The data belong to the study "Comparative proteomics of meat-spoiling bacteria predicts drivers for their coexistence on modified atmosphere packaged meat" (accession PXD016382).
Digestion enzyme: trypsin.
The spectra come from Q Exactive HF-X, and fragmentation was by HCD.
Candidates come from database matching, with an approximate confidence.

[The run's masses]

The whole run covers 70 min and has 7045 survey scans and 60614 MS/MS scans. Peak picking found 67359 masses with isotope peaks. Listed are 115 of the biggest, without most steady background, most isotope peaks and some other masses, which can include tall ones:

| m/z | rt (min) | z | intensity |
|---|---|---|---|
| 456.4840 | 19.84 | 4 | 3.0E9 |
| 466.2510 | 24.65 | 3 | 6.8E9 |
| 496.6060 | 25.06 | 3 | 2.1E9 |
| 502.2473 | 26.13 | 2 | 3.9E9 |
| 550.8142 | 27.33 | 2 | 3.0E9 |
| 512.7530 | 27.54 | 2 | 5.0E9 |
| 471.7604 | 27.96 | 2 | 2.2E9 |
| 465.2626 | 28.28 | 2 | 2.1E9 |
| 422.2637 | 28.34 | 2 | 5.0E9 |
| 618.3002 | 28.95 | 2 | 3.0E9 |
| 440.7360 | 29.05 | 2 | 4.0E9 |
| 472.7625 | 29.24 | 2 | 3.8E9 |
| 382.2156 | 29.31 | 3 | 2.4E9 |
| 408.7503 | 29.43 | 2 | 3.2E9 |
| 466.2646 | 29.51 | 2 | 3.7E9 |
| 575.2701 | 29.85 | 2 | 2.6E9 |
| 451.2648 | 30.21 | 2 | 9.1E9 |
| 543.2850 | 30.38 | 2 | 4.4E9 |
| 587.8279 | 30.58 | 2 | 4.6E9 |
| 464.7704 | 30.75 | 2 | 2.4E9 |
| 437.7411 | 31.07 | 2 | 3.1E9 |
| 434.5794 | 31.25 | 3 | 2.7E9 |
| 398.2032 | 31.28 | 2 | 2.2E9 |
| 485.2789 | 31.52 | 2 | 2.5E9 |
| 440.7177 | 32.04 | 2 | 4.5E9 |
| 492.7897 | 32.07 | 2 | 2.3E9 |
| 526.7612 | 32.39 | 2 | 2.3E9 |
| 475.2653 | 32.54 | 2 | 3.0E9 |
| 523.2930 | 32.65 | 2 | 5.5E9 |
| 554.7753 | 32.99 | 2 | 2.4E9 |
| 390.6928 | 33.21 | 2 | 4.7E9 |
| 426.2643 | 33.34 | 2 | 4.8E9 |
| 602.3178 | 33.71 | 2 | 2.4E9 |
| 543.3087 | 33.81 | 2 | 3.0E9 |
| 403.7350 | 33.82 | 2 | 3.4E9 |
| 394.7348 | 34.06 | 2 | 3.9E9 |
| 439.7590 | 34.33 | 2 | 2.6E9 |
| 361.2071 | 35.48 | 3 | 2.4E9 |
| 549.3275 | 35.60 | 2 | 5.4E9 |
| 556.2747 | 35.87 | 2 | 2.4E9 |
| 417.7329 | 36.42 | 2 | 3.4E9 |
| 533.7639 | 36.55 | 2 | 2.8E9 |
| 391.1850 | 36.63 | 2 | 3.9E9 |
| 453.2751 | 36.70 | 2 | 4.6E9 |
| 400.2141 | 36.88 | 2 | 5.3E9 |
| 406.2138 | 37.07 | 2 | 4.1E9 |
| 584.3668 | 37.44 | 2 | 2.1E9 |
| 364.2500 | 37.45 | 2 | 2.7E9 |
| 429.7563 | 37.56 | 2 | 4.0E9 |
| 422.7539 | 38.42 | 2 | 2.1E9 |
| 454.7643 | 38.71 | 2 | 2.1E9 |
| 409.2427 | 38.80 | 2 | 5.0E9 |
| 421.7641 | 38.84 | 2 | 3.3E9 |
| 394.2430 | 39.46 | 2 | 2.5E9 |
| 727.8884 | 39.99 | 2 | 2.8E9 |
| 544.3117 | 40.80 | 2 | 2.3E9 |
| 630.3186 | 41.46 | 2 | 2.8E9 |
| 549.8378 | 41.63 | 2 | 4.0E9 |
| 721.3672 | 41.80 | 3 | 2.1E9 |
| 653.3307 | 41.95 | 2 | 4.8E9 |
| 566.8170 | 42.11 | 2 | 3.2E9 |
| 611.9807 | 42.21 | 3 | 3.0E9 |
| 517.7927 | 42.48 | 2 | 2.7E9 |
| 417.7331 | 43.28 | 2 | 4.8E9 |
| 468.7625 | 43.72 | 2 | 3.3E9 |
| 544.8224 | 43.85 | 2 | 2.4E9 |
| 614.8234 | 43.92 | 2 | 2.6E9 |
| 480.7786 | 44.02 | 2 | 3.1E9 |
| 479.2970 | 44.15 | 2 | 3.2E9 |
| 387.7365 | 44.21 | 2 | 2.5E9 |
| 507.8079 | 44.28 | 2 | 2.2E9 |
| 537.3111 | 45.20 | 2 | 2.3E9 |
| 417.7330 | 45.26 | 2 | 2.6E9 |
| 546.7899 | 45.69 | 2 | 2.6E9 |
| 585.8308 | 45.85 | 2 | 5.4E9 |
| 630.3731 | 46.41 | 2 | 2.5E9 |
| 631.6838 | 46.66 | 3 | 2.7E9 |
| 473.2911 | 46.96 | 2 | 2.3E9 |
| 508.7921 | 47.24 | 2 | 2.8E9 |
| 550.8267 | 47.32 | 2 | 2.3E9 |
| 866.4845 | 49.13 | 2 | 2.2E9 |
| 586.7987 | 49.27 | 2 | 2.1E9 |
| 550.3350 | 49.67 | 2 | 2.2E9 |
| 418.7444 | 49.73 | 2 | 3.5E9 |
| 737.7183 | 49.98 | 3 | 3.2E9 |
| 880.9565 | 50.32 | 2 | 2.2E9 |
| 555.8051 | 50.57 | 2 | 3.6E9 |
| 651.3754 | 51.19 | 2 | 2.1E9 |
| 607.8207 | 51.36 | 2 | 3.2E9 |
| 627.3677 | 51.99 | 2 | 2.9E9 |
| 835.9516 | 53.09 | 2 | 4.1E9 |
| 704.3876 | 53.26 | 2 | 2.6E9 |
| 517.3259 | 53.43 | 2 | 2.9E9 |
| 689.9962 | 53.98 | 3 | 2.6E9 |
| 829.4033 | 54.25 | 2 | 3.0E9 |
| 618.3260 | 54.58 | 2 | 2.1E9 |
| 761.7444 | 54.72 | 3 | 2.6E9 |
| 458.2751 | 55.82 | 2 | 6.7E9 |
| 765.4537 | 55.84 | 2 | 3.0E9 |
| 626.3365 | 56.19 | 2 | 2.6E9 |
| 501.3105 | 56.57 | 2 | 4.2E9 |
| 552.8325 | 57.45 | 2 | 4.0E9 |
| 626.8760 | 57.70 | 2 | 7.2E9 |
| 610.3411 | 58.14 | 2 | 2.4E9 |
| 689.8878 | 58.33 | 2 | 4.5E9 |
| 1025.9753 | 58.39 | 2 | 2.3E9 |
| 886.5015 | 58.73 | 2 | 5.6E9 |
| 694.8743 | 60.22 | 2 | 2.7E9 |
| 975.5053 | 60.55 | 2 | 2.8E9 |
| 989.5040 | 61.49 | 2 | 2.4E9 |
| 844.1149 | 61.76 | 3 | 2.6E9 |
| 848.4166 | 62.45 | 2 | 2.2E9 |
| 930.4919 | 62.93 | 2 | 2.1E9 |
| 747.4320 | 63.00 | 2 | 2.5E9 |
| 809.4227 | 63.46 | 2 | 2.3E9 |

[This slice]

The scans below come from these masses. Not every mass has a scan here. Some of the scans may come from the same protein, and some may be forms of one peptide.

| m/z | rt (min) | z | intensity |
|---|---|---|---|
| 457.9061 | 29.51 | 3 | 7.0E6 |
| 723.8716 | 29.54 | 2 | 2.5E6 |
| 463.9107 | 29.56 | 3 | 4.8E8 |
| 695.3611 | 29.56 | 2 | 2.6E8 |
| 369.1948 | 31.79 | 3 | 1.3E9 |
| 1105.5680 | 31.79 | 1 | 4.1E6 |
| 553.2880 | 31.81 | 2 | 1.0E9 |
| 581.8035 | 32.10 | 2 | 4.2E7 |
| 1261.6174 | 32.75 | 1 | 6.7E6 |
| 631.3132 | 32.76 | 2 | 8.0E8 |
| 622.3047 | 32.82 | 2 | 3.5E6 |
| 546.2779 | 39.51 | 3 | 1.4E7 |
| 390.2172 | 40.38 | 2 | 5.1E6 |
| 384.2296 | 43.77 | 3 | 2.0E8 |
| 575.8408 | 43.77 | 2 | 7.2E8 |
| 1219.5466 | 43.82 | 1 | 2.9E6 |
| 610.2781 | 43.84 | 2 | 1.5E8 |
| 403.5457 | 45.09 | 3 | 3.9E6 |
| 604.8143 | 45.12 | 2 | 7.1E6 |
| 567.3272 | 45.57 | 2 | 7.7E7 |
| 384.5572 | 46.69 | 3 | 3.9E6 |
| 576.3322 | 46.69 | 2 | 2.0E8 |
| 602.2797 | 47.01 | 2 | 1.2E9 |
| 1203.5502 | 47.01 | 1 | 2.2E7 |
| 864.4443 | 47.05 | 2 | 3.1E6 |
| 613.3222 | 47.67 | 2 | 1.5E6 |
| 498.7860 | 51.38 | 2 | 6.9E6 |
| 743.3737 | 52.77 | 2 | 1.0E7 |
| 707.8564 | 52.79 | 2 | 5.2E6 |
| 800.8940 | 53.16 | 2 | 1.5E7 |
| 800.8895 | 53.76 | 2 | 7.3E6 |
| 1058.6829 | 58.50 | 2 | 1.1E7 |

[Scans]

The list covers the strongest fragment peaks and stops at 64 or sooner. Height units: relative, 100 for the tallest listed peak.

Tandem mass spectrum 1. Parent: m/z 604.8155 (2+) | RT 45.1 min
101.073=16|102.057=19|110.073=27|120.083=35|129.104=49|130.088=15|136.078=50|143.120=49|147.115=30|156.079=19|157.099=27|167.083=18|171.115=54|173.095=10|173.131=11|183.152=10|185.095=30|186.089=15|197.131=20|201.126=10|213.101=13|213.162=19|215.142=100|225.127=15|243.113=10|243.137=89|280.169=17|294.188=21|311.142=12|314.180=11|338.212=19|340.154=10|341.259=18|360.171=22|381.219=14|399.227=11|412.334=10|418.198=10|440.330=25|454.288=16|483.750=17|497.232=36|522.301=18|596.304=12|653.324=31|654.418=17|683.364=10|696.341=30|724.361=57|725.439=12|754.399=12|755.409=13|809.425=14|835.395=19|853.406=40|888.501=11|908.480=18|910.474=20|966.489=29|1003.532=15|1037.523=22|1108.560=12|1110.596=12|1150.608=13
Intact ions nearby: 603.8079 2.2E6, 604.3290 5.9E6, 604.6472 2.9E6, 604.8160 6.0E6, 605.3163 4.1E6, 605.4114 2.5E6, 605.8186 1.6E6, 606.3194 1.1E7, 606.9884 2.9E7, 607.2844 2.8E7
Assignments:
mz,ion
215.142,a2
243.137,b2
724.361,y7
129.104,int(GV-CO)
853.406,y8
497.232,y4
120.083,imm. F
653.324,y6
966.489,y9
110.073,imm. H
157.099,int(GV)
360.171,y3
338.212,b3-H2O
102.057,a1
835.395,y8-H2O
156.079,y1
483.750,y9++
225.127,b2-H2O
213.101,y2
596.304,y5
418.198,y8-H2O++
Peptide call: ELLEAGVHFGH
P(correct): 0.99
Source protein: Small ribosomal subunit protein uS2 (rpsB, A0A9Q3SYW6)

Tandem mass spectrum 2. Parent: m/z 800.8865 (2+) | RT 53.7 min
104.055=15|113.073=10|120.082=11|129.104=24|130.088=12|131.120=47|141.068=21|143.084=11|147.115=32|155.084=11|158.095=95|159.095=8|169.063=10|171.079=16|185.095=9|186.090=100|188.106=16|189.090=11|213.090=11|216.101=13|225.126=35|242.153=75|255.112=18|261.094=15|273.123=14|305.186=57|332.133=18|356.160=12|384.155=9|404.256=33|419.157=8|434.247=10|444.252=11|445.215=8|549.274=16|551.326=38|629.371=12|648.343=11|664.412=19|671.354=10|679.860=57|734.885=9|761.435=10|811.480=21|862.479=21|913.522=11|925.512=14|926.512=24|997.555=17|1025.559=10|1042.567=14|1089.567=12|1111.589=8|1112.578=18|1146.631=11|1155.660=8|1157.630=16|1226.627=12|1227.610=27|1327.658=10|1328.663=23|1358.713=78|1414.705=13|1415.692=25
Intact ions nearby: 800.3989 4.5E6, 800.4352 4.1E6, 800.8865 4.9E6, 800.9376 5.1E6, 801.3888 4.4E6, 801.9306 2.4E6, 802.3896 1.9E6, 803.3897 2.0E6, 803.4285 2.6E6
Assignments:
mz,ion
186.090,b2
158.095,a2
305.186,y3
551.326,y5
404.256,y4
147.115,y1
1227.610,y11
1415.692,y13
926.512,y8
129.104,y1-H2O
1328.663,y12
811.480,y7
664.412,y6
1112.578,y10
255.112,b3-H2O
997.555,y9
171.079,int(ST-H2O)
273.123,b3
356.160,b4-H2O
130.088,y1-NH3
120.082,imm. F
189.090,int(ST)
169.063,b2-NH3
Peptide call: NASTDDAN(+0.98)FLFVGTK
P(correct): 0.99
Source protein: Small ribosomal subunit protein uS2 (rpsB, A0A9Q3SYW6)

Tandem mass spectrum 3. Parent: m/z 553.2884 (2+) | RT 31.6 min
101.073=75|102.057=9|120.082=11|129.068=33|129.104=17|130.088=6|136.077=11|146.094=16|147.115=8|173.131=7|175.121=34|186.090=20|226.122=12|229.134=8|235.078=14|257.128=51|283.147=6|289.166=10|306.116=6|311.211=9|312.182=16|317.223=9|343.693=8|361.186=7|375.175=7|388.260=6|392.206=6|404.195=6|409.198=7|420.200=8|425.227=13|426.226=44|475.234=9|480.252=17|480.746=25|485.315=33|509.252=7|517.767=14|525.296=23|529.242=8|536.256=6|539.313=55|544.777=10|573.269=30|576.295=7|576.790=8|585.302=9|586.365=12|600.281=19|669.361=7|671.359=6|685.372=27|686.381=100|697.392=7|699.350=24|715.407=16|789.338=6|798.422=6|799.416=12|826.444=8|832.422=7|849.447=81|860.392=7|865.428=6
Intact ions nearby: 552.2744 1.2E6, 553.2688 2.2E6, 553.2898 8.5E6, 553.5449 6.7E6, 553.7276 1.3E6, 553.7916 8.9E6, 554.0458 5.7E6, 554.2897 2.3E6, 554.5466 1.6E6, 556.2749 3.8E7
Assignments:
mz,ion
686.381,y5
849.447,y6
101.073,a2
539.313,y4
257.128,b3
426.226,y3
175.121,y1
129.068,b2
480.746,y7-NH3++
186.090,int(GQ)
312.182,y2
517.767,y8++
425.227,y6++
120.082,imm. F
136.077,imm. Y
544.777,p-NH3++
229.134,a3
343.693,y5++
669.361,y5-NH3
832.422,y6-NH3
409.198,y3-NH3
509.252,y8-NH3++
Peptide call: AGQYFINHR
P(correct): 0.99
Source protein: Small ribosomal subunit protein uS2 (rpsB, A0A9Q3SYW6)
Further peaks fit a co-eluting peptide: QNKPSKEELDQAQETPAGIK, charge 4, m/z 553.54; its peaks: y1 147.115, y3 317.223, y4 388.260, y5 485.315, y6 586.365, y7 715.407

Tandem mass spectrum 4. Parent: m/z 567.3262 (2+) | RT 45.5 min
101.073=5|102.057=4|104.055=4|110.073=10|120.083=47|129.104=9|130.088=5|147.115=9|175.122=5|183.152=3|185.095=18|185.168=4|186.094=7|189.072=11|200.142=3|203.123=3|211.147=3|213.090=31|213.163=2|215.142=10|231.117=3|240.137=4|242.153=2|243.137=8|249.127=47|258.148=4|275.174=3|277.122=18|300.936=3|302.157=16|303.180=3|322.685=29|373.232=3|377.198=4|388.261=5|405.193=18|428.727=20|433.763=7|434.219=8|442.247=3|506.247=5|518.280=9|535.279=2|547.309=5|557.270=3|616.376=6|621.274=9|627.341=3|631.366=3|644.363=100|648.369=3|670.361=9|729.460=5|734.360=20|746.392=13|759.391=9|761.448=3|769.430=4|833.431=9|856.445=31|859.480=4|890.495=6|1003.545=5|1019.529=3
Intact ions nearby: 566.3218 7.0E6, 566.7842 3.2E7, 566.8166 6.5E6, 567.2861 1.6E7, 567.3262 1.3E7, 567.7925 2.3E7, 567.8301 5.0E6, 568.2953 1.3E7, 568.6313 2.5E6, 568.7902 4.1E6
Assignments:
mz,ion
405.193,b4
746.392,b7
110.073,imm. H
147.115,y1
518.280,b5
129.104,y1-H2O
433.763,y7++
616.376,y5
130.088,y1-NH3
729.460,y6
388.261,y3
101.073,imm. Q
859.480,b8
258.148,y2-NH3
240.137,a3
377.198,a4
631.366,b6
275.174,y2
Peptide call: N(-17.03)GIHIIDLQK
P(correct): 0.70
Source protein: Small ribosomal subunit protein uS2 (rpsB, A0A9Q3SYW6), if the peptide is right

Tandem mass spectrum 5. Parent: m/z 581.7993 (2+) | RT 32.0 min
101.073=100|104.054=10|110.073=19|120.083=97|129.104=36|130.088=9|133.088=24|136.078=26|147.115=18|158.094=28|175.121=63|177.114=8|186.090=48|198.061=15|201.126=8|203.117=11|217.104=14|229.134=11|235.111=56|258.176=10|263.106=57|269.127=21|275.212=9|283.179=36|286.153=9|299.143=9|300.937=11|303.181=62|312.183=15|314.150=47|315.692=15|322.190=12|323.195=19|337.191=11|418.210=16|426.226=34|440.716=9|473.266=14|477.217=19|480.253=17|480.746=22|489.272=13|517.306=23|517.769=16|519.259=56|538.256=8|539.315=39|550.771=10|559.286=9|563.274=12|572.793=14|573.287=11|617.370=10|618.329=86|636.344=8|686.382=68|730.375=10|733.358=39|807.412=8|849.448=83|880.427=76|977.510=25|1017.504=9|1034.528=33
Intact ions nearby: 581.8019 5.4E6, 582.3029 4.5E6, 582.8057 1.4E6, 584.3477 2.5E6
Against scan 3, the neutral mass is about 57.02 Da heavier. The peaks in common include scan 3's y1, y2, y3, y4, y5, y6 and y8++. Moved by the same mass: that scan's b2 to 186.090, b3 to 314.150.
Assignments:
mz,ion
101.073,a1
120.083,imm. F
849.448,y6
686.382,y5
175.121,y1
186.090,b2
314.150,b3
539.315,y4
426.226,y3
1034.528,y8
158.094,a2
136.078,imm. Y
977.510,y7
480.746,y7-NH3++
110.073,imm. H
477.217,b4
517.769,y8++
312.183,y2
572.793,p-H2O++
573.287,p-NH3++
1017.504,y8-NH3
286.153,a3
Peptide call: (+57.02)-AGQYFINHR
P(correct): 0.90
Source protein: Small ribosomal subunit protein uS2 (rpsB, A0A9Q3SYW6)

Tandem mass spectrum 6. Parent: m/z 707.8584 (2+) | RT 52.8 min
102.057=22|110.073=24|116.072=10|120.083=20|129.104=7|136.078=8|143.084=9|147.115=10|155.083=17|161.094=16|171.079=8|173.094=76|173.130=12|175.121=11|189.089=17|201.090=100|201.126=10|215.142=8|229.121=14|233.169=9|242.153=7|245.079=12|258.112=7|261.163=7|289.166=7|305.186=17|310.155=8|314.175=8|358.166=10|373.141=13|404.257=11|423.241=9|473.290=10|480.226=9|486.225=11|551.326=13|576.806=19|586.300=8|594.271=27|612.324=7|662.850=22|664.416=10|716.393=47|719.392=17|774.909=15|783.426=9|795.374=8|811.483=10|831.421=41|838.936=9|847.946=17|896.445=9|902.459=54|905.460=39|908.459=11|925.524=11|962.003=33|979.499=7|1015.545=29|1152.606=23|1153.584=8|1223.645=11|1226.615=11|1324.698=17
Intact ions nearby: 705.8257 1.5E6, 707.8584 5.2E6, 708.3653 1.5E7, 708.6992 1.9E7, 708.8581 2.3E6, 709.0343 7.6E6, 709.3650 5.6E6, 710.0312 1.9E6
Compared with scan 2, the neutral mass is about 186.06 Da lighter. The peaks in common include scan 2's y1, y3, y4, y5, y6 and y7.
Assignments:
mz,ion
120.083,imm. F
189.089,b2
305.186,y3
161.094,a2
551.326,y5
1226.615,y11
925.524,y8
404.257,y4
664.416,y6
811.483,y7
147.115,y1
171.079,b2-H2O
129.104,y1-H2O
Peptide call: STDDANFLFVGTK
P(correct): 0.90
Source protein: Small ribosomal subunit protein uS2 (rpsB, A0A9Q3SYW6)

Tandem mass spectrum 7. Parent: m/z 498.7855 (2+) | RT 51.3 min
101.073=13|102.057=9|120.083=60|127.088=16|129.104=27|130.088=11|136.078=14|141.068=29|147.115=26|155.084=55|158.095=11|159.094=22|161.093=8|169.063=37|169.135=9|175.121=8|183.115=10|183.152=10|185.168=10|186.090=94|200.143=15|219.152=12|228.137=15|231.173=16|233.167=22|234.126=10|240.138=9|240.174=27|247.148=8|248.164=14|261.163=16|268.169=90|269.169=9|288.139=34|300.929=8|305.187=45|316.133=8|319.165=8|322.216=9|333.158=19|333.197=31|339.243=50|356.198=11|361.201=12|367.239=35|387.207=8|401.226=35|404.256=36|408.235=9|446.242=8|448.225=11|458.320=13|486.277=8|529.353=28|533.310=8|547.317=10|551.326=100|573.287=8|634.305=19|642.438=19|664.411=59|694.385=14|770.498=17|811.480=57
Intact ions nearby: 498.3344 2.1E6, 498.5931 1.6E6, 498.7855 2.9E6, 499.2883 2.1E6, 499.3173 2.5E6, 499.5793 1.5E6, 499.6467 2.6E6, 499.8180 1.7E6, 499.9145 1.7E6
Against scan 6, the neutral mass is about 418.15 Da lighter. Shared peaks include scan 6's y1, y3, y4, y5, y6 and y7.
Assignments:
mz,ion
551.326,y5
186.090,b2
120.083,imm. F
664.411,y6
811.480,y7
305.187,y3
169.063,b2-NH3
404.256,y4
129.104,y1-H2O
147.115,y1
233.167,int(FL-CO)
333.158,b3
261.163,int(FL)
248.164,y2
219.152,int(FV-CO)
158.095,a2
130.088,y1-NH3
408.235,int(FLF)
533.310,y5-H2O
247.148,int(FV)
316.133,b3-NH3
446.242,b4
Peptide call: ANFLFVGTK
P(correct): 0.99
Source protein: Small ribosomal subunit protein uS2 (rpsB, A0A9Q3SYW6)

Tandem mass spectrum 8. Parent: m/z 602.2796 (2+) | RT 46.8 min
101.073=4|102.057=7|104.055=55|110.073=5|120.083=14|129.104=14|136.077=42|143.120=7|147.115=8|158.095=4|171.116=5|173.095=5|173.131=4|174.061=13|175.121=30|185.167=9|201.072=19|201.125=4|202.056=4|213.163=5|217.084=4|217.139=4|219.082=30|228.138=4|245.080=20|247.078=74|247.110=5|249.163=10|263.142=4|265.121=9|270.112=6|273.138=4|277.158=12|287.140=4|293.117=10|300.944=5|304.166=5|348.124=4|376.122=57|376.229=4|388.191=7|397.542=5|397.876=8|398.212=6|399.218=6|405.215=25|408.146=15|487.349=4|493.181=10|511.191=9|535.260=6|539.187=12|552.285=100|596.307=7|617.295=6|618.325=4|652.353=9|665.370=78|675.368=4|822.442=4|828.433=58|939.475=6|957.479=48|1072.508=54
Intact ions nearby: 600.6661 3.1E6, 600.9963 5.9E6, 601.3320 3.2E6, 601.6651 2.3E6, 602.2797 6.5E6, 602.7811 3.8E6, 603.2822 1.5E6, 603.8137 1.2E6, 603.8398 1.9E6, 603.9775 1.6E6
Assignments:
mz,ion
552.285,y4
665.370,y5
247.078,b2
828.433,y6
376.122,b3
104.055,imm. M
1072.508,y8
957.479,y7
136.077,imm. Y
175.121,y1
219.082,a2
405.215,y3
245.080,int(DE)
408.146,int(DEY)
120.083,imm. F
539.187,b4
277.158,int(YI)
293.117,int(EY)
249.163,int(YI-CO)
511.191,a4
265.121,int(EY-CO)
102.057,imm. E
388.191,y3-NH3
939.475,y7-H2O
535.260,y4-NH3
304.166,y2
217.084,int(DE-CO)
348.124,a3
158.095,y1-NH3
287.140,y2-NH3
Peptide call: MDEYIFTER
P(correct): 0.99
Source protein: Small ribosomal subunit protein uS2 (rpsB, A0A9Q3SYW6)

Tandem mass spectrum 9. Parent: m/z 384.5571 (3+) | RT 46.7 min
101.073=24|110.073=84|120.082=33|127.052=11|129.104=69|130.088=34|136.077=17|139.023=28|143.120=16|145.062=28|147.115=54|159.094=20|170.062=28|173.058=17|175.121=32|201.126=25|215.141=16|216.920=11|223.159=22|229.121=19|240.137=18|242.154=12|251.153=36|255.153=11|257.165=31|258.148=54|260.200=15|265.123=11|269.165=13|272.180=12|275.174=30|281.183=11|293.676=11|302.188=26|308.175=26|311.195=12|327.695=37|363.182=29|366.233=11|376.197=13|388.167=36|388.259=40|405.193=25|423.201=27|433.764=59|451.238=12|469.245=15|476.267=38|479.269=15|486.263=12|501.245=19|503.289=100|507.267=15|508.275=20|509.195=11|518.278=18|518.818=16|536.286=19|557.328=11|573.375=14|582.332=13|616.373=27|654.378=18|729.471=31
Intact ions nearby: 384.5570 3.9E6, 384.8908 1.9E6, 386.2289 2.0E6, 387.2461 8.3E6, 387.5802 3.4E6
Assignments:
mz,ion
503.289,y4
110.073,imm. H
129.104,y1-H2O
433.764,y7++
147.115,y1
258.148,a3
388.259,y3
130.088,y1-NH3
257.165,y2-H2O
275.174,y2
145.062,a2
423.201,b4
616.373,y5
308.175,int(GIH)
405.193,b4-H2O
101.073,imm. Q
536.286,b5
518.278,b5-H2O
173.058,b2
518.818,y9++
479.269,int(HIID)
486.263,y4-NH3
Peptide call: N(+0.98)GIHIIDLQK
P(correct): 0.99
Source protein: Small ribosomal subunit protein uS2 (rpsB, A0A9Q3SYW6)

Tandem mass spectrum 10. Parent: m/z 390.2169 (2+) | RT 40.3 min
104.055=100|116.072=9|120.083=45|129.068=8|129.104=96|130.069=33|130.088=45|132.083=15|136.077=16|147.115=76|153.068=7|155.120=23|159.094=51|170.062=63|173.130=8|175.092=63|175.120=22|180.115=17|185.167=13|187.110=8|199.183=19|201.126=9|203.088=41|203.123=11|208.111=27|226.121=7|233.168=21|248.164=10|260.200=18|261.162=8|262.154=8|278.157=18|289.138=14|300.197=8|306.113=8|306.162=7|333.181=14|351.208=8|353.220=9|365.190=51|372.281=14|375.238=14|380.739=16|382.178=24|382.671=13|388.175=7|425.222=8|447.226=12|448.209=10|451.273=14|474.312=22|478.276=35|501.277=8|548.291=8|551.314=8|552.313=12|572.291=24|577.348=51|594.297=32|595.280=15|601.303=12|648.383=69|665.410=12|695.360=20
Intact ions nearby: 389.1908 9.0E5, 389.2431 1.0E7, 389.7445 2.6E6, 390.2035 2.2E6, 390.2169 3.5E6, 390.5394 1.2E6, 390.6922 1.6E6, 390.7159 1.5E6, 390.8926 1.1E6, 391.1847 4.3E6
Assignments:
mz,ion
104.055,imm. M
129.104,y1-H2O
147.115,y1
648.383,y6
175.092,a2
365.190,y3
577.348,y5
130.088,y1-NH3
203.088,b2
478.276,y4
278.157,y2
300.197,int(VIS)
Peptide call: MAVISMK
P(correct): 0.99
Source protein: Small ribosomal subunit protein uS2 (rpsB, A0A9Q3SYW6)

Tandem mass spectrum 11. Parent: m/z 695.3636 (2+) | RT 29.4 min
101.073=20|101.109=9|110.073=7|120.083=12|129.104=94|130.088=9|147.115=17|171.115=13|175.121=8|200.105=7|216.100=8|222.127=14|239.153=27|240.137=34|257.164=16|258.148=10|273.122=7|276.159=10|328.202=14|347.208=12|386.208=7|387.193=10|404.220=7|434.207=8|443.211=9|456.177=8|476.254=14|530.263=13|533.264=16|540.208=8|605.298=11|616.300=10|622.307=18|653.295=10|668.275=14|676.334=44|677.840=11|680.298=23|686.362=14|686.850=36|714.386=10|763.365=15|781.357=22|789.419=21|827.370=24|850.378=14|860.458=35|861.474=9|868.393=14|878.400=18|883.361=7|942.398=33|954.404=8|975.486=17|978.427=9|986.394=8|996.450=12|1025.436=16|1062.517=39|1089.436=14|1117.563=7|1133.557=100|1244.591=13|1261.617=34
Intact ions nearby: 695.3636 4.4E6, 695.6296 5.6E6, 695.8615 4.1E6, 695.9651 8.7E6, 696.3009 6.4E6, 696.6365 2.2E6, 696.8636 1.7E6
Assignments:
mz,ion
1133.557,y11
676.334,y6
1062.517,y10
686.850,p-NH3++
860.458,y8
240.137,b2-NH3
1261.617,y12
239.153,b2-H2O
789.419,y7
101.073,imm. Q
622.307,y12-H2O++
975.486,y9
257.164,b2
328.202,b3
686.362,p-H2O++
476.254,y4
530.263,b5
1244.591,y12-NH3
347.208,y3
605.298,y5
714.386,b7
387.193,int(SDAI)
101.109,a1
175.121,y1
200.105,int(QA)
386.208,y7-H2O++
Peptide call: KQASDAIAEEATR
P(correct): 0.99
Source protein: Small ribosomal subunit protein uS2 (rpsB, A0A9Q3SYW6)
Further peaks fit a co-eluting peptide: IGETHDGASQM(+15.99)DFM(+15.99)EQEK, charge 3, m/z 695.63; its peaks: y1 147.115, b2 171.115, y2 276.159, y3 404.220, y4 533.264, b6 653.295, y5 680.298, b8 781.357, y6 827.370, b9 868.393, y7 942.398, b10 996.450, y8 1089.436

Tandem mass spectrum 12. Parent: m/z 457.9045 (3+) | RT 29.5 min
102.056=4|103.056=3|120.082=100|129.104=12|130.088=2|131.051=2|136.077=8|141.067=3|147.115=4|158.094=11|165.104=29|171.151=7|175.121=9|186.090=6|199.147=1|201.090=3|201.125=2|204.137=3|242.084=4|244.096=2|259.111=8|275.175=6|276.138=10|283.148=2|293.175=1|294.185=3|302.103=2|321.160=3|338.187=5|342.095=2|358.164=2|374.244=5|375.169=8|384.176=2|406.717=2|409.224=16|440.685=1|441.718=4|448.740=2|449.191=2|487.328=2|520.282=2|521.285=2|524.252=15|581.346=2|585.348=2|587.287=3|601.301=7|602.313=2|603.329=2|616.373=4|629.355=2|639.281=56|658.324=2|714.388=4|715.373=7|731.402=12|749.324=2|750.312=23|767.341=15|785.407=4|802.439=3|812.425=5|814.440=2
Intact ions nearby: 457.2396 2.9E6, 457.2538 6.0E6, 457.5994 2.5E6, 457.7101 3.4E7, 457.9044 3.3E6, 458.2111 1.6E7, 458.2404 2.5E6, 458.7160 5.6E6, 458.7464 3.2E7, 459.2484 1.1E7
Assignments:
mz,ion
120.082,b2-H2O++
165.104,y3++
158.094,y1-NH3
175.121,y1
601.301,b6
102.056,imm. E
714.388,b7
587.287,y5
658.324,y6
Peptide call: KQASDAIAEEAT(-18.01)R
P(correct): 0.20
Other possibilities: KQASDAIAE(-18.01)EATR, probability 0.10; KQASDAIAEE(-18.01)ATR, probability 0.10
Source protein: Small ribosomal subunit protein uS2 (rpsB, A0A9Q3SYW6), if the peptide is right

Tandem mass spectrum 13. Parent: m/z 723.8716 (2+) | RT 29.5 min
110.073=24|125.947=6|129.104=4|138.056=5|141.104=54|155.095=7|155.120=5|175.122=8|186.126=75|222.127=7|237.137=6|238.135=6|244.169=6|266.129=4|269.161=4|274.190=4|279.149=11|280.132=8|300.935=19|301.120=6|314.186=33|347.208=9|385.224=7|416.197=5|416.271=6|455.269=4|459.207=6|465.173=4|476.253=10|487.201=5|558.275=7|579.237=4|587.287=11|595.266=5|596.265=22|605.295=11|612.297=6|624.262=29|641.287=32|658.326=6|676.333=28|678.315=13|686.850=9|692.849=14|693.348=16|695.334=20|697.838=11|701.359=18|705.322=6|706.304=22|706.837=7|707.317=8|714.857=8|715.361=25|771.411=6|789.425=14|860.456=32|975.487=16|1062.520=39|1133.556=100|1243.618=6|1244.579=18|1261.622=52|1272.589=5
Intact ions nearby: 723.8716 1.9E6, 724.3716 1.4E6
Relative to scan 11, this peptide measures about 57.02 Da heavier. Shared peaks include scan 11's y5, y6, y7, y8, y9, y10, y11 and y12. Moved by the same mass: scan 11's b2 to 314.186, b3 to 385.224, b5 to 587.287, b7 to 771.411.
Assignments:
mz,ion
1133.556,y11
186.126,b1
1261.622,y12
1062.520,y10
314.186,b2
860.456,y8
676.333,y6
715.361,p-NH3++
1244.579,y12-NH3
975.487,y9
789.425,y7
587.287,b5
605.295,y5
476.253,y4
347.208,y3
175.122,y1
714.857,p-H2O++
385.224,b3
558.275,y11-H2O++
658.326,b6
1243.618,y12-H2O
771.411,b7
Peptide call: (+57.02)-KQASDAIAEEATR
P(correct): 0.55
Other possibilities: K(+57.02)QASDAIAEEATR, probability 0.30
Source protein: Small ribosomal subunit protein uS2 (rpsB, A0A9Q3SYW6)

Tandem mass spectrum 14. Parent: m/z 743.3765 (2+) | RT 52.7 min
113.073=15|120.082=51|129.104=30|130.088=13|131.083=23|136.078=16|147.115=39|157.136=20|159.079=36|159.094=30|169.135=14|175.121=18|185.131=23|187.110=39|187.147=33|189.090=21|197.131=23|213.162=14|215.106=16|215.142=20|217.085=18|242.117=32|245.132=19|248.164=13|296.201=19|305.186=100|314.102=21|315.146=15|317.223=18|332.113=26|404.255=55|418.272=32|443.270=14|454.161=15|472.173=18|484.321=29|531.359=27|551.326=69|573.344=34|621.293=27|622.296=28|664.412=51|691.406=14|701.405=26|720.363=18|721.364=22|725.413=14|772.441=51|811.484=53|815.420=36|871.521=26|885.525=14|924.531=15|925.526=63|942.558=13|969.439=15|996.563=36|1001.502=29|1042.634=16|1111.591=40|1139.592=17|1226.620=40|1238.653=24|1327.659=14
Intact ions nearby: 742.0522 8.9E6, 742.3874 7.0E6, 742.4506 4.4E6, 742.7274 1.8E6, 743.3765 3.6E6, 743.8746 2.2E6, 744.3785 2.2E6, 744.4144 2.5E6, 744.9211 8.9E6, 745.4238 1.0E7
Compared with scan 6, this peptide measures about 71.04 Da heavier. The two peak together, so the shorter may have broken off the longer in the ion source. Recurring here: scan 6's y1, y3, y4, y5, y6, y7, y8 and y11.
Assignments:
mz,ion
305.186,y3
551.326,y5
925.526,y8
404.255,y4
811.484,y7
120.082,imm. F
664.412,y6
1111.591,y10
1226.620,y11
147.115,y1
159.079,b2
996.563,y9
242.117,b3-H2O
129.104,y1-H2O
332.113,int(TDD)
131.083,a2
314.102,int(TDD-H2O)
189.090,int(ST)
217.085,int(TD)
472.173,b5-H2O
1327.659,y12
130.088,y1-NH3
248.164,y2
Peptide call: ASTDDANFLFVGTK
P(correct): 0.99
Source protein: Small ribosomal subunit protein uS2 (rpsB, A0A9Q3SYW6)

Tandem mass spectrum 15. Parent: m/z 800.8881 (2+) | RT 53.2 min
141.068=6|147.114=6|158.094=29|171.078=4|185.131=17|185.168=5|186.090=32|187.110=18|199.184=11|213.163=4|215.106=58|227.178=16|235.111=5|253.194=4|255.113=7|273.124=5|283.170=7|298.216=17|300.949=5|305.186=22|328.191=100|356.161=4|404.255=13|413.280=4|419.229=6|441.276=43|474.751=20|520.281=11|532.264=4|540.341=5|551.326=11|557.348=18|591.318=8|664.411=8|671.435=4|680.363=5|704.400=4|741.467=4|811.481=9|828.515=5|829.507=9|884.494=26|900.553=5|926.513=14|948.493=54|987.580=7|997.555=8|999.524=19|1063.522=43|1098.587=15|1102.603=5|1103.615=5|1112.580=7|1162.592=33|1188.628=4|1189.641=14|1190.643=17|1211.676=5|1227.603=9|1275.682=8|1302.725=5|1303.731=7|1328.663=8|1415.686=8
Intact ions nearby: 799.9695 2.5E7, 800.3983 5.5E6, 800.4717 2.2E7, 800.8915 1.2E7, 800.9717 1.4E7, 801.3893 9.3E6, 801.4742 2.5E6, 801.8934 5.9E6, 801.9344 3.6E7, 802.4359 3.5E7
The same precursor as scan 2 and at about the same time. Shared peaks include that scan's y6, y7, y8, y9, y10, y11, y12 and y13.
Assignments:
mz,ion
186.090,b2
158.094,a2
305.186,y3
926.513,y8
404.255,y4
551.326,y5
1227.603,y11
811.481,y7
664.411,y6
997.555,y9
1415.686,y13
1328.663,y12
255.113,b3-H2O
1112.580,y10
147.114,y1
273.124,b3
356.161,b4-H2O
Peptide call: NASTDDAN(+0.98)FLFVGTK
P(correct): 0.99
Source protein: Small ribosomal subunit protein uS2 (rpsB, A0A9Q3SYW6)

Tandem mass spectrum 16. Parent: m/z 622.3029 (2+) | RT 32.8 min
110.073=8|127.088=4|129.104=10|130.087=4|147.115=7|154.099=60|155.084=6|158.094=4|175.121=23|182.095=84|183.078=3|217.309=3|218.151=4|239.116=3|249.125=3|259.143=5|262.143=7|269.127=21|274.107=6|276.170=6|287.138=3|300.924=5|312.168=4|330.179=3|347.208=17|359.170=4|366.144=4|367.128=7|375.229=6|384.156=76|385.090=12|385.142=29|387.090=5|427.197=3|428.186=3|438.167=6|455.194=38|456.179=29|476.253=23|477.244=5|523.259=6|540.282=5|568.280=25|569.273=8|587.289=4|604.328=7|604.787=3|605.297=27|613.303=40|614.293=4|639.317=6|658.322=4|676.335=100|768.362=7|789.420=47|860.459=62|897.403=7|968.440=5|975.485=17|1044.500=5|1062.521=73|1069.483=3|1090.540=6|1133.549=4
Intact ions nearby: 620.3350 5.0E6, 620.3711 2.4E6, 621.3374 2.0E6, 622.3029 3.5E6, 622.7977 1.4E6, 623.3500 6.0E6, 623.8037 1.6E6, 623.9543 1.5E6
Assignments: none
Peptide call: unassigned

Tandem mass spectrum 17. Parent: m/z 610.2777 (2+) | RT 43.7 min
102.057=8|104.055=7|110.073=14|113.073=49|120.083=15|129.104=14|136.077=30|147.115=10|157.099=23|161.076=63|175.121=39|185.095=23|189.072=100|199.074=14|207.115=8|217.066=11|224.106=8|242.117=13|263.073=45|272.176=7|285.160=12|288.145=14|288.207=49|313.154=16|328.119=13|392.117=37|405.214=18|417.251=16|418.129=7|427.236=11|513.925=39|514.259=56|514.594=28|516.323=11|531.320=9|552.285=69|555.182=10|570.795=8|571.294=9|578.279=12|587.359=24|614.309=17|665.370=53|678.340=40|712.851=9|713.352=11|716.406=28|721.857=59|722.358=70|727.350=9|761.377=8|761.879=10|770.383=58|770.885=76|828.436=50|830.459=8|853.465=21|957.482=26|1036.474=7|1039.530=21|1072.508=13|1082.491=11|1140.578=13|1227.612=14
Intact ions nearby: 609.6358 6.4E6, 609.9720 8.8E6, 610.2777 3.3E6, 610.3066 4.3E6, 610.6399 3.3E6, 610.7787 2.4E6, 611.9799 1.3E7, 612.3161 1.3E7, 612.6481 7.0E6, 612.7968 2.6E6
Against scan 8, the neutral mass is about 16.00 Da heavier. Shared peaks include scan 8's y1, y3, y4, y5, y6, y7 and y8. Shifted by that mass: that scan's b2 to 263.073, b3 to 392.117, b4 to 555.182.
Assignments:
mz,ion
552.285,y4
665.370,y5
828.436,y6
263.073,b2
175.121,y1
392.117,b3
136.077,imm. Y
957.482,y7
405.214,y3
120.083,imm. F
199.074,b2-CH4SO
1072.508,y8
328.119,b3-CH4SO
578.279,p-CH4SO++
555.182,b4
102.057,imm. E
104.055,imm. M
Peptide call: M(+15.99)DEYIFTER
P(correct): 0.99
Source protein: Small ribosomal subunit protein uS2 (rpsB, A0A9Q3SYW6)
Further peaks fit a co-eluting peptide: GMVPSGASTGEHEAVELR, charge 3, m/z 609.64; its peaks: b2 189.072, y2 288.207, y3 417.251, y4 516.323, y5 587.359, y6 716.406, y7 853.465, y9 1039.530, y10 1140.578, y11 1227.612

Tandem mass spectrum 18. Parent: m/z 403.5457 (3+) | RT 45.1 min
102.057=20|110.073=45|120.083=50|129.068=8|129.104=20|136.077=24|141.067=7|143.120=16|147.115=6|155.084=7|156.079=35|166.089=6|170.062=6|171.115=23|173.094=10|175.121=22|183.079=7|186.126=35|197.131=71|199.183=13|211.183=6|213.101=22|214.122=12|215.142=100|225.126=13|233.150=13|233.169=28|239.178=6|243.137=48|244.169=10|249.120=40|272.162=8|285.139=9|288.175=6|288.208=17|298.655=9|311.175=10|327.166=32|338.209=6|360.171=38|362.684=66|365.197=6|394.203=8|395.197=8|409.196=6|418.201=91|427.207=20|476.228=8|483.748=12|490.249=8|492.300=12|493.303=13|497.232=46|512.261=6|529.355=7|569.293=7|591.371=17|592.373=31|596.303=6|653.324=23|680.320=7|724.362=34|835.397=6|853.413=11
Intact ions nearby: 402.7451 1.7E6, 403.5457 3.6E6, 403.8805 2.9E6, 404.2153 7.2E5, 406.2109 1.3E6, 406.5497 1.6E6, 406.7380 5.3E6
Same neutral mass as scan 1, at another charge and at about the same time. Recurring here: scan 1's y2, y3, y4, y5, y6, y7, y8 and y9++.
Assignments:
mz,ion
215.142,a2
418.201,y8-H2O++
362.684,y7++
120.083,imm. F
243.137,b2
497.232,y4
110.073,imm. H
249.120,y4++
360.171,y3
156.079,y1
724.362,y7
327.166,y6++
653.324,y6
213.101,y2
102.057,a1
427.207,y8++
225.126,b2-H2O
483.748,y9++
853.413,y8
285.139,y8+++
298.655,y5++
129.068,int(AG)
338.209,b3-H2O
365.197,int(AGVH)
596.303,y5
835.397,y8-H2O
Peptide call: ELLEAGVHFGH
P(correct): 0.99
Source protein: Small ribosomal subunit protein uS2 (rpsB, A0A9Q3SYW6)

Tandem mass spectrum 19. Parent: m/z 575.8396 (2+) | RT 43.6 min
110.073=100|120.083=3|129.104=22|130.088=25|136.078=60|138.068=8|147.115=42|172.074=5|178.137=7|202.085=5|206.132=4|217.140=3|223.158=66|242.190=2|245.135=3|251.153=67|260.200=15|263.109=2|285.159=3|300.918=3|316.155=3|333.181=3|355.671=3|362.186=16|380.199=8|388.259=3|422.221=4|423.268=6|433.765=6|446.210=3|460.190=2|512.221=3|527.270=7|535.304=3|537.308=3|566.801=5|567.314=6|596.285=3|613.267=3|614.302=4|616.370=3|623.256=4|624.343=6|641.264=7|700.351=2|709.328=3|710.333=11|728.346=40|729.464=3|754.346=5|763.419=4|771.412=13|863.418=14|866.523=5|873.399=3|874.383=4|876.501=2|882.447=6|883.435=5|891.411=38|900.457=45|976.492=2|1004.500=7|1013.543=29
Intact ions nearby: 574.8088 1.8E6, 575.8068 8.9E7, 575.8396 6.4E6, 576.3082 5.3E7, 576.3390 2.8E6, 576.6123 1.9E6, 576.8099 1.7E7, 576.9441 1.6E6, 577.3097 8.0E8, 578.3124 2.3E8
Relative to scan 9, the neutral mass is about 0.98 Da lighter. The peaks in common include scan 9's y1, y3, y5 and y7++. Shifted by that mass: that scan's b2 to 172.074, b4 to 422.221, b5 to 535.304.
Assignments:
mz,ion
110.073,imm. H
147.115,y1
130.088,y1-NH3
129.104,y1-H2O
433.765,y7++
172.074,b2
866.523,y7
422.221,b4
763.419,b7
729.464,y6
616.370,y5
535.304,b5
285.159,b3
388.259,y3
876.501,b8
Peptide call: NGIHIIDLQK
P(correct): 0.99
Source protein: Small ribosomal subunit protein uS2 (rpsB, A0A9Q3SYW6)
Further peaks fit a co-eluting peptide: HLEFSNYIK, charge 2, m/z 575.81; its peaks: b2 251.153, y2 260.200, b3 380.199, y3 423.268, b4 527.270, y4 537.308, b5 614.302, y5 624.343, b6 728.346, y6 771.412, b7 891.411, y7 900.457, b8 1004.500, y8 1013.543

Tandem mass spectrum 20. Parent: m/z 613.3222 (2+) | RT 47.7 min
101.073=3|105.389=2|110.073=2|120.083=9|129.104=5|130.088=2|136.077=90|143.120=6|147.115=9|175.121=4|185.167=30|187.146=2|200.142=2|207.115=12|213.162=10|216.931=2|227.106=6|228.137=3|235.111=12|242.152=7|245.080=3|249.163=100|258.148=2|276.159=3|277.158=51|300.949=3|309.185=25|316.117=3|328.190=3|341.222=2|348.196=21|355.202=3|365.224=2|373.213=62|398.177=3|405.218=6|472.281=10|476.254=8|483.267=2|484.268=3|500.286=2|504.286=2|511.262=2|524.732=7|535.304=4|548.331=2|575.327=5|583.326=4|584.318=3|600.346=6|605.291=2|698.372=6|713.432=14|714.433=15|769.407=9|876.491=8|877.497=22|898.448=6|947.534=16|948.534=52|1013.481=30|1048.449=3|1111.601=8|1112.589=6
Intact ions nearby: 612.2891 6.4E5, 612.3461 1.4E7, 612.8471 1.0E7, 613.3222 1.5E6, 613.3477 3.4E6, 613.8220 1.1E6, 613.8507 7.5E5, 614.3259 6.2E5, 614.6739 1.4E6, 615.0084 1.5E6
Assignments:
mz,ion
136.077,imm. Y
185.167,a2
1013.481,y8
213.162,b2
120.083,imm. F
769.407,y6
698.372,y5
898.448,y7
175.121,y1
535.304,y4
328.190,b3
316.117,int(DEA)
Peptide call: LVDEAYNFVR
P(correct): 0.99
Source protein: Small ribosomal subunit protein uS2 (rpsB, A0A9Q3SYW6)
Further peaks fit a co-eluting peptide: LYAYLQVPEK, charge 2, m/z 612.35; its peaks: y1 147.115, y2 276.159, b2 277.158, b3 348.196, y3 373.213, y4 472.281, b4 511.262, y5 600.346, y6 713.432, y7 876.491, y8 947.534, b8 948.534

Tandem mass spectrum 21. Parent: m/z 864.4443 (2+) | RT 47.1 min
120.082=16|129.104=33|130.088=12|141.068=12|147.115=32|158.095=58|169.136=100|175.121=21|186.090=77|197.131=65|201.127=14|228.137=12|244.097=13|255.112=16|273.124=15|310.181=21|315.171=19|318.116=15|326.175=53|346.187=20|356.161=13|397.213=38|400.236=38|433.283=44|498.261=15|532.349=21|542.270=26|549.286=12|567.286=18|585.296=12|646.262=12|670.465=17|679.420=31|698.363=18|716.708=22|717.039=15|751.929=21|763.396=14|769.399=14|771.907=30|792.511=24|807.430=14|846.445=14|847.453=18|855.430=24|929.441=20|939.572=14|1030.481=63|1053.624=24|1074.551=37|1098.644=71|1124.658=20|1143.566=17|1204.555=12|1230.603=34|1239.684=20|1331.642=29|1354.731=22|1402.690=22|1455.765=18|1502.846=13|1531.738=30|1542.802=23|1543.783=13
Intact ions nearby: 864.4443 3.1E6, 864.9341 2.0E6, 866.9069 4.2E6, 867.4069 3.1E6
Against scan 15, this peptide measures about 127.11 Da heavier. Recurring here: scan 15's b2, b3 and y1. Moved by the same mass: that scan's y8 to 1053.624 (y9 here), y9 to 1124.658 (y10 here), y10 to 1239.684 (y11 here), y11 to 1354.731 (y12 here), y12 to 1455.765 (y13 here).
Assignments:
mz,ion
186.090,b2
158.095,a2
433.283,y4
129.104,y1-H2O
147.115,y1
679.420,y6
771.907,y14++
1053.624,y9
855.430,p-H2O++
792.511,y7
1542.802,y14
1354.731,y12
532.349,y5
1124.658,y10
1239.684,y11
1455.765,y13
120.082,imm. F
255.112,b3-H2O
273.124,b3
939.572,y8
763.396,y14-NH3++
807.430,y15++
356.161,b4-H2O
130.088,y1-NH3
Peptide call: NASTDDANFLFVGTKK
P(correct): 0.99
Source protein: Small ribosomal subunit protein uS2 (rpsB, A0A9Q3SYW6)

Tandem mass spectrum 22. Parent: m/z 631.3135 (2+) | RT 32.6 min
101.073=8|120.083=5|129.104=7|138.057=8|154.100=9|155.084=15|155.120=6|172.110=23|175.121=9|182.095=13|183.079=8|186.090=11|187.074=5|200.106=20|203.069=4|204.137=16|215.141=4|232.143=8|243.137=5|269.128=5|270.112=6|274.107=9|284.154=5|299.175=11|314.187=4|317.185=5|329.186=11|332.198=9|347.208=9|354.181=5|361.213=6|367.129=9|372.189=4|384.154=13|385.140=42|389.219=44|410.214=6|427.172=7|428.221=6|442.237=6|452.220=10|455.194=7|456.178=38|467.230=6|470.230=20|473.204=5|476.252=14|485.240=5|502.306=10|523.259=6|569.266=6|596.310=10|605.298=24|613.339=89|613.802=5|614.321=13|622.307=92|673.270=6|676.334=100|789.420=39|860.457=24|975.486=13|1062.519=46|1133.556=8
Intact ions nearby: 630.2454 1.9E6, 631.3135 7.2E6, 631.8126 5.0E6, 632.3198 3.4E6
Against scan 11, this peptide measures about 128.10 Da lighter. Shared peaks include that scan's y4, y5, y6, y7, y8, y9, y10 and y11. Moved by the same mass: scan 11's b3 to 200.106 (b2 here).
Assignments:
mz,ion
676.334,y6
622.307,p-H2O++
1062.519,y10
385.140,b4-NH3
789.420,y7
456.178,b5-NH3
860.457,y8
605.298,y5
172.110,a2
200.106,b2
476.252,y4
975.486,y9
182.095,b2-H2O
384.154,b4-H2O
347.208,y3
274.107,int(ASD)
175.121,y1
1133.556,y11
183.079,b2-NH3
101.073,a1
455.194,b5-H2O
569.266,b6-NH3
270.112,b3-NH3
187.074,int(DA)
473.204,b5
269.128,b3-H2O
203.069,int(SD)
Peptide call: QASDAIAEEATR
P(correct): 0.99
Source protein: Small ribosomal subunit protein uS2 (rpsB, A0A9Q3SYW6)

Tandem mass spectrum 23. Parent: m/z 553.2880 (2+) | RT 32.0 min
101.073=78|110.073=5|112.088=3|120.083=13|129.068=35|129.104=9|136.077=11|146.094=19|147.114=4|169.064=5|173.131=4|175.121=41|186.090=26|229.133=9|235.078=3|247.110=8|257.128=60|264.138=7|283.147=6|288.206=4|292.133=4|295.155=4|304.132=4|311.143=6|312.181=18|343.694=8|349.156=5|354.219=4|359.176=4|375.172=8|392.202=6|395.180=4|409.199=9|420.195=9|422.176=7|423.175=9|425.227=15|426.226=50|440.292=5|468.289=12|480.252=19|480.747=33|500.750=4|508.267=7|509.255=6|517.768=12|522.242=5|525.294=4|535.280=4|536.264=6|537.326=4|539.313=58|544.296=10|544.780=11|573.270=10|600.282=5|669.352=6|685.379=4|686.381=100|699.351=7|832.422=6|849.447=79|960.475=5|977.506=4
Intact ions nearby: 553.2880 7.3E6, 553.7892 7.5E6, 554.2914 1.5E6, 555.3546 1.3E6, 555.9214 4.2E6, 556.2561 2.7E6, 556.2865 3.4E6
The same precursor as scan 3 and at about the same time. The peaks in common include that scan's y2, y3, y4, y5, y5++, y6, y6++ and y8++.
Assignments:
mz,ion
686.381,y5
849.447,y6
101.073,a2
257.128,b3
539.313,y4
426.226,y3
175.121,y1
129.068,b2
480.747,y7-NH3++
186.090,int(GQ)
312.181,y2
425.227,y6++
120.083,imm. F
517.768,y8++
136.077,imm. Y
229.133,a3
420.195,b4
409.199,y3-NH3
343.694,y5++
264.138,int(QY-CO)
283.147,int(YF-CO)
311.143,int(YF)
669.352,y5-NH3
509.255,y8-NH3++
832.422,y6-NH3
960.475,y7-NH3
110.073,imm. H
349.156,int(GQY)
292.133,int(QY)
295.155,y2-NH3
977.506,y7
112.088,imm. R-NH3
Peptide call: AGQYFINHR
P(correct): 0.99
Source protein: Small ribosomal subunit protein uS2 (rpsB, A0A9Q3SYW6)

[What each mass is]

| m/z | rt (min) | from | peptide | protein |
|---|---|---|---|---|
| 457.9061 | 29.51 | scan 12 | KQASDAIAEEAT(-18.01)R (only a guess) | rpsB, if the peptide is right |
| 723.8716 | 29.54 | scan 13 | (+57.02)-KQASDAIAEEATR (site uncertain) | rpsB |
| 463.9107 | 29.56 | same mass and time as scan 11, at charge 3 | KQASDAIAEEATR | rpsB |
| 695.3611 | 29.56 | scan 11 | KQASDAIAEEATR | rpsB |
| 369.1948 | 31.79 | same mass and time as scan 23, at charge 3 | AGQYFINHR | rpsB |
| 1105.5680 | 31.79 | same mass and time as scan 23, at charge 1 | AGQYFINHR | rpsB |
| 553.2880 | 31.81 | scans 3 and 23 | AGQYFINHR | rpsB |
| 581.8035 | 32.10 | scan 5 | (+57.02)-AGQYFINHR | rpsB |
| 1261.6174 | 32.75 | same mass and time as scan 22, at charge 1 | QASDAIAEEATR | rpsB |
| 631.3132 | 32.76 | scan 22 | QASDAIAEEATR | rpsB |
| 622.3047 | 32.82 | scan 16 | no label | - |
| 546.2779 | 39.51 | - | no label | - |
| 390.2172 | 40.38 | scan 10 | MAVISMK | rpsB |
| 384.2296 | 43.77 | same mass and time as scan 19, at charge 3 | NGIHIIDLQK | rpsB |
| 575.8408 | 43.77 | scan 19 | NGIHIIDLQK | rpsB |
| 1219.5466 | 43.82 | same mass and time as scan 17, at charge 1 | M(+15.99)DEYIFTER | rpsB |
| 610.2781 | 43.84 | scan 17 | M(+15.99)DEYIFTER | rpsB |
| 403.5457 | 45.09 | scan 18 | ELLEAGVHFGH | rpsB |
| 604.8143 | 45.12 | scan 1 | ELLEAGVHFGH | rpsB |
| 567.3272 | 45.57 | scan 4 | N(-17.03)GIHIIDLQK (uncertain) | rpsB, if the peptide is right |
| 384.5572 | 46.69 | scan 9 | N(+0.98)GIHIIDLQK | rpsB |
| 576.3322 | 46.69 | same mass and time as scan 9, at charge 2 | N(+0.98)GIHIIDLQK | rpsB |
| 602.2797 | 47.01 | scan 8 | MDEYIFTER | rpsB |
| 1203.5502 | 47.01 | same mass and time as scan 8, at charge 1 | MDEYIFTER | rpsB |
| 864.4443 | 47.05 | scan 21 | NASTDDANFLFVGTKK | rpsB |
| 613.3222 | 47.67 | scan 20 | LVDEAYNFVR | rpsB |
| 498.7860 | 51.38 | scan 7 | ANFLFVGTK | rpsB |
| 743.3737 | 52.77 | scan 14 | ASTDDANFLFVGTK | rpsB |
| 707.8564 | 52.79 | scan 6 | STDDANFLFVGTK | rpsB |
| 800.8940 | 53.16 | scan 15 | NASTDDAN(+0.98)FLFVGTK | rpsB |
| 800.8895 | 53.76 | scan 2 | NASTDDAN(+0.98)FLFVGTK | rpsB |
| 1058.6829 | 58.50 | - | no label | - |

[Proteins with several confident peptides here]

- Scans 1, 2, 3, 5, 6, 7, 8, 9, 10, 11, 13, 14, 15, 17, 18, 19, 20, 21, 22 and 23: 13 peptides of Small ribosomal subunit protein uS2 (rpsB, A0A9Q3SYW6). These scans cover residues 1-18, 27-45 and 49-95 of its 258 residues. Scans 4 and 12 may belong here too.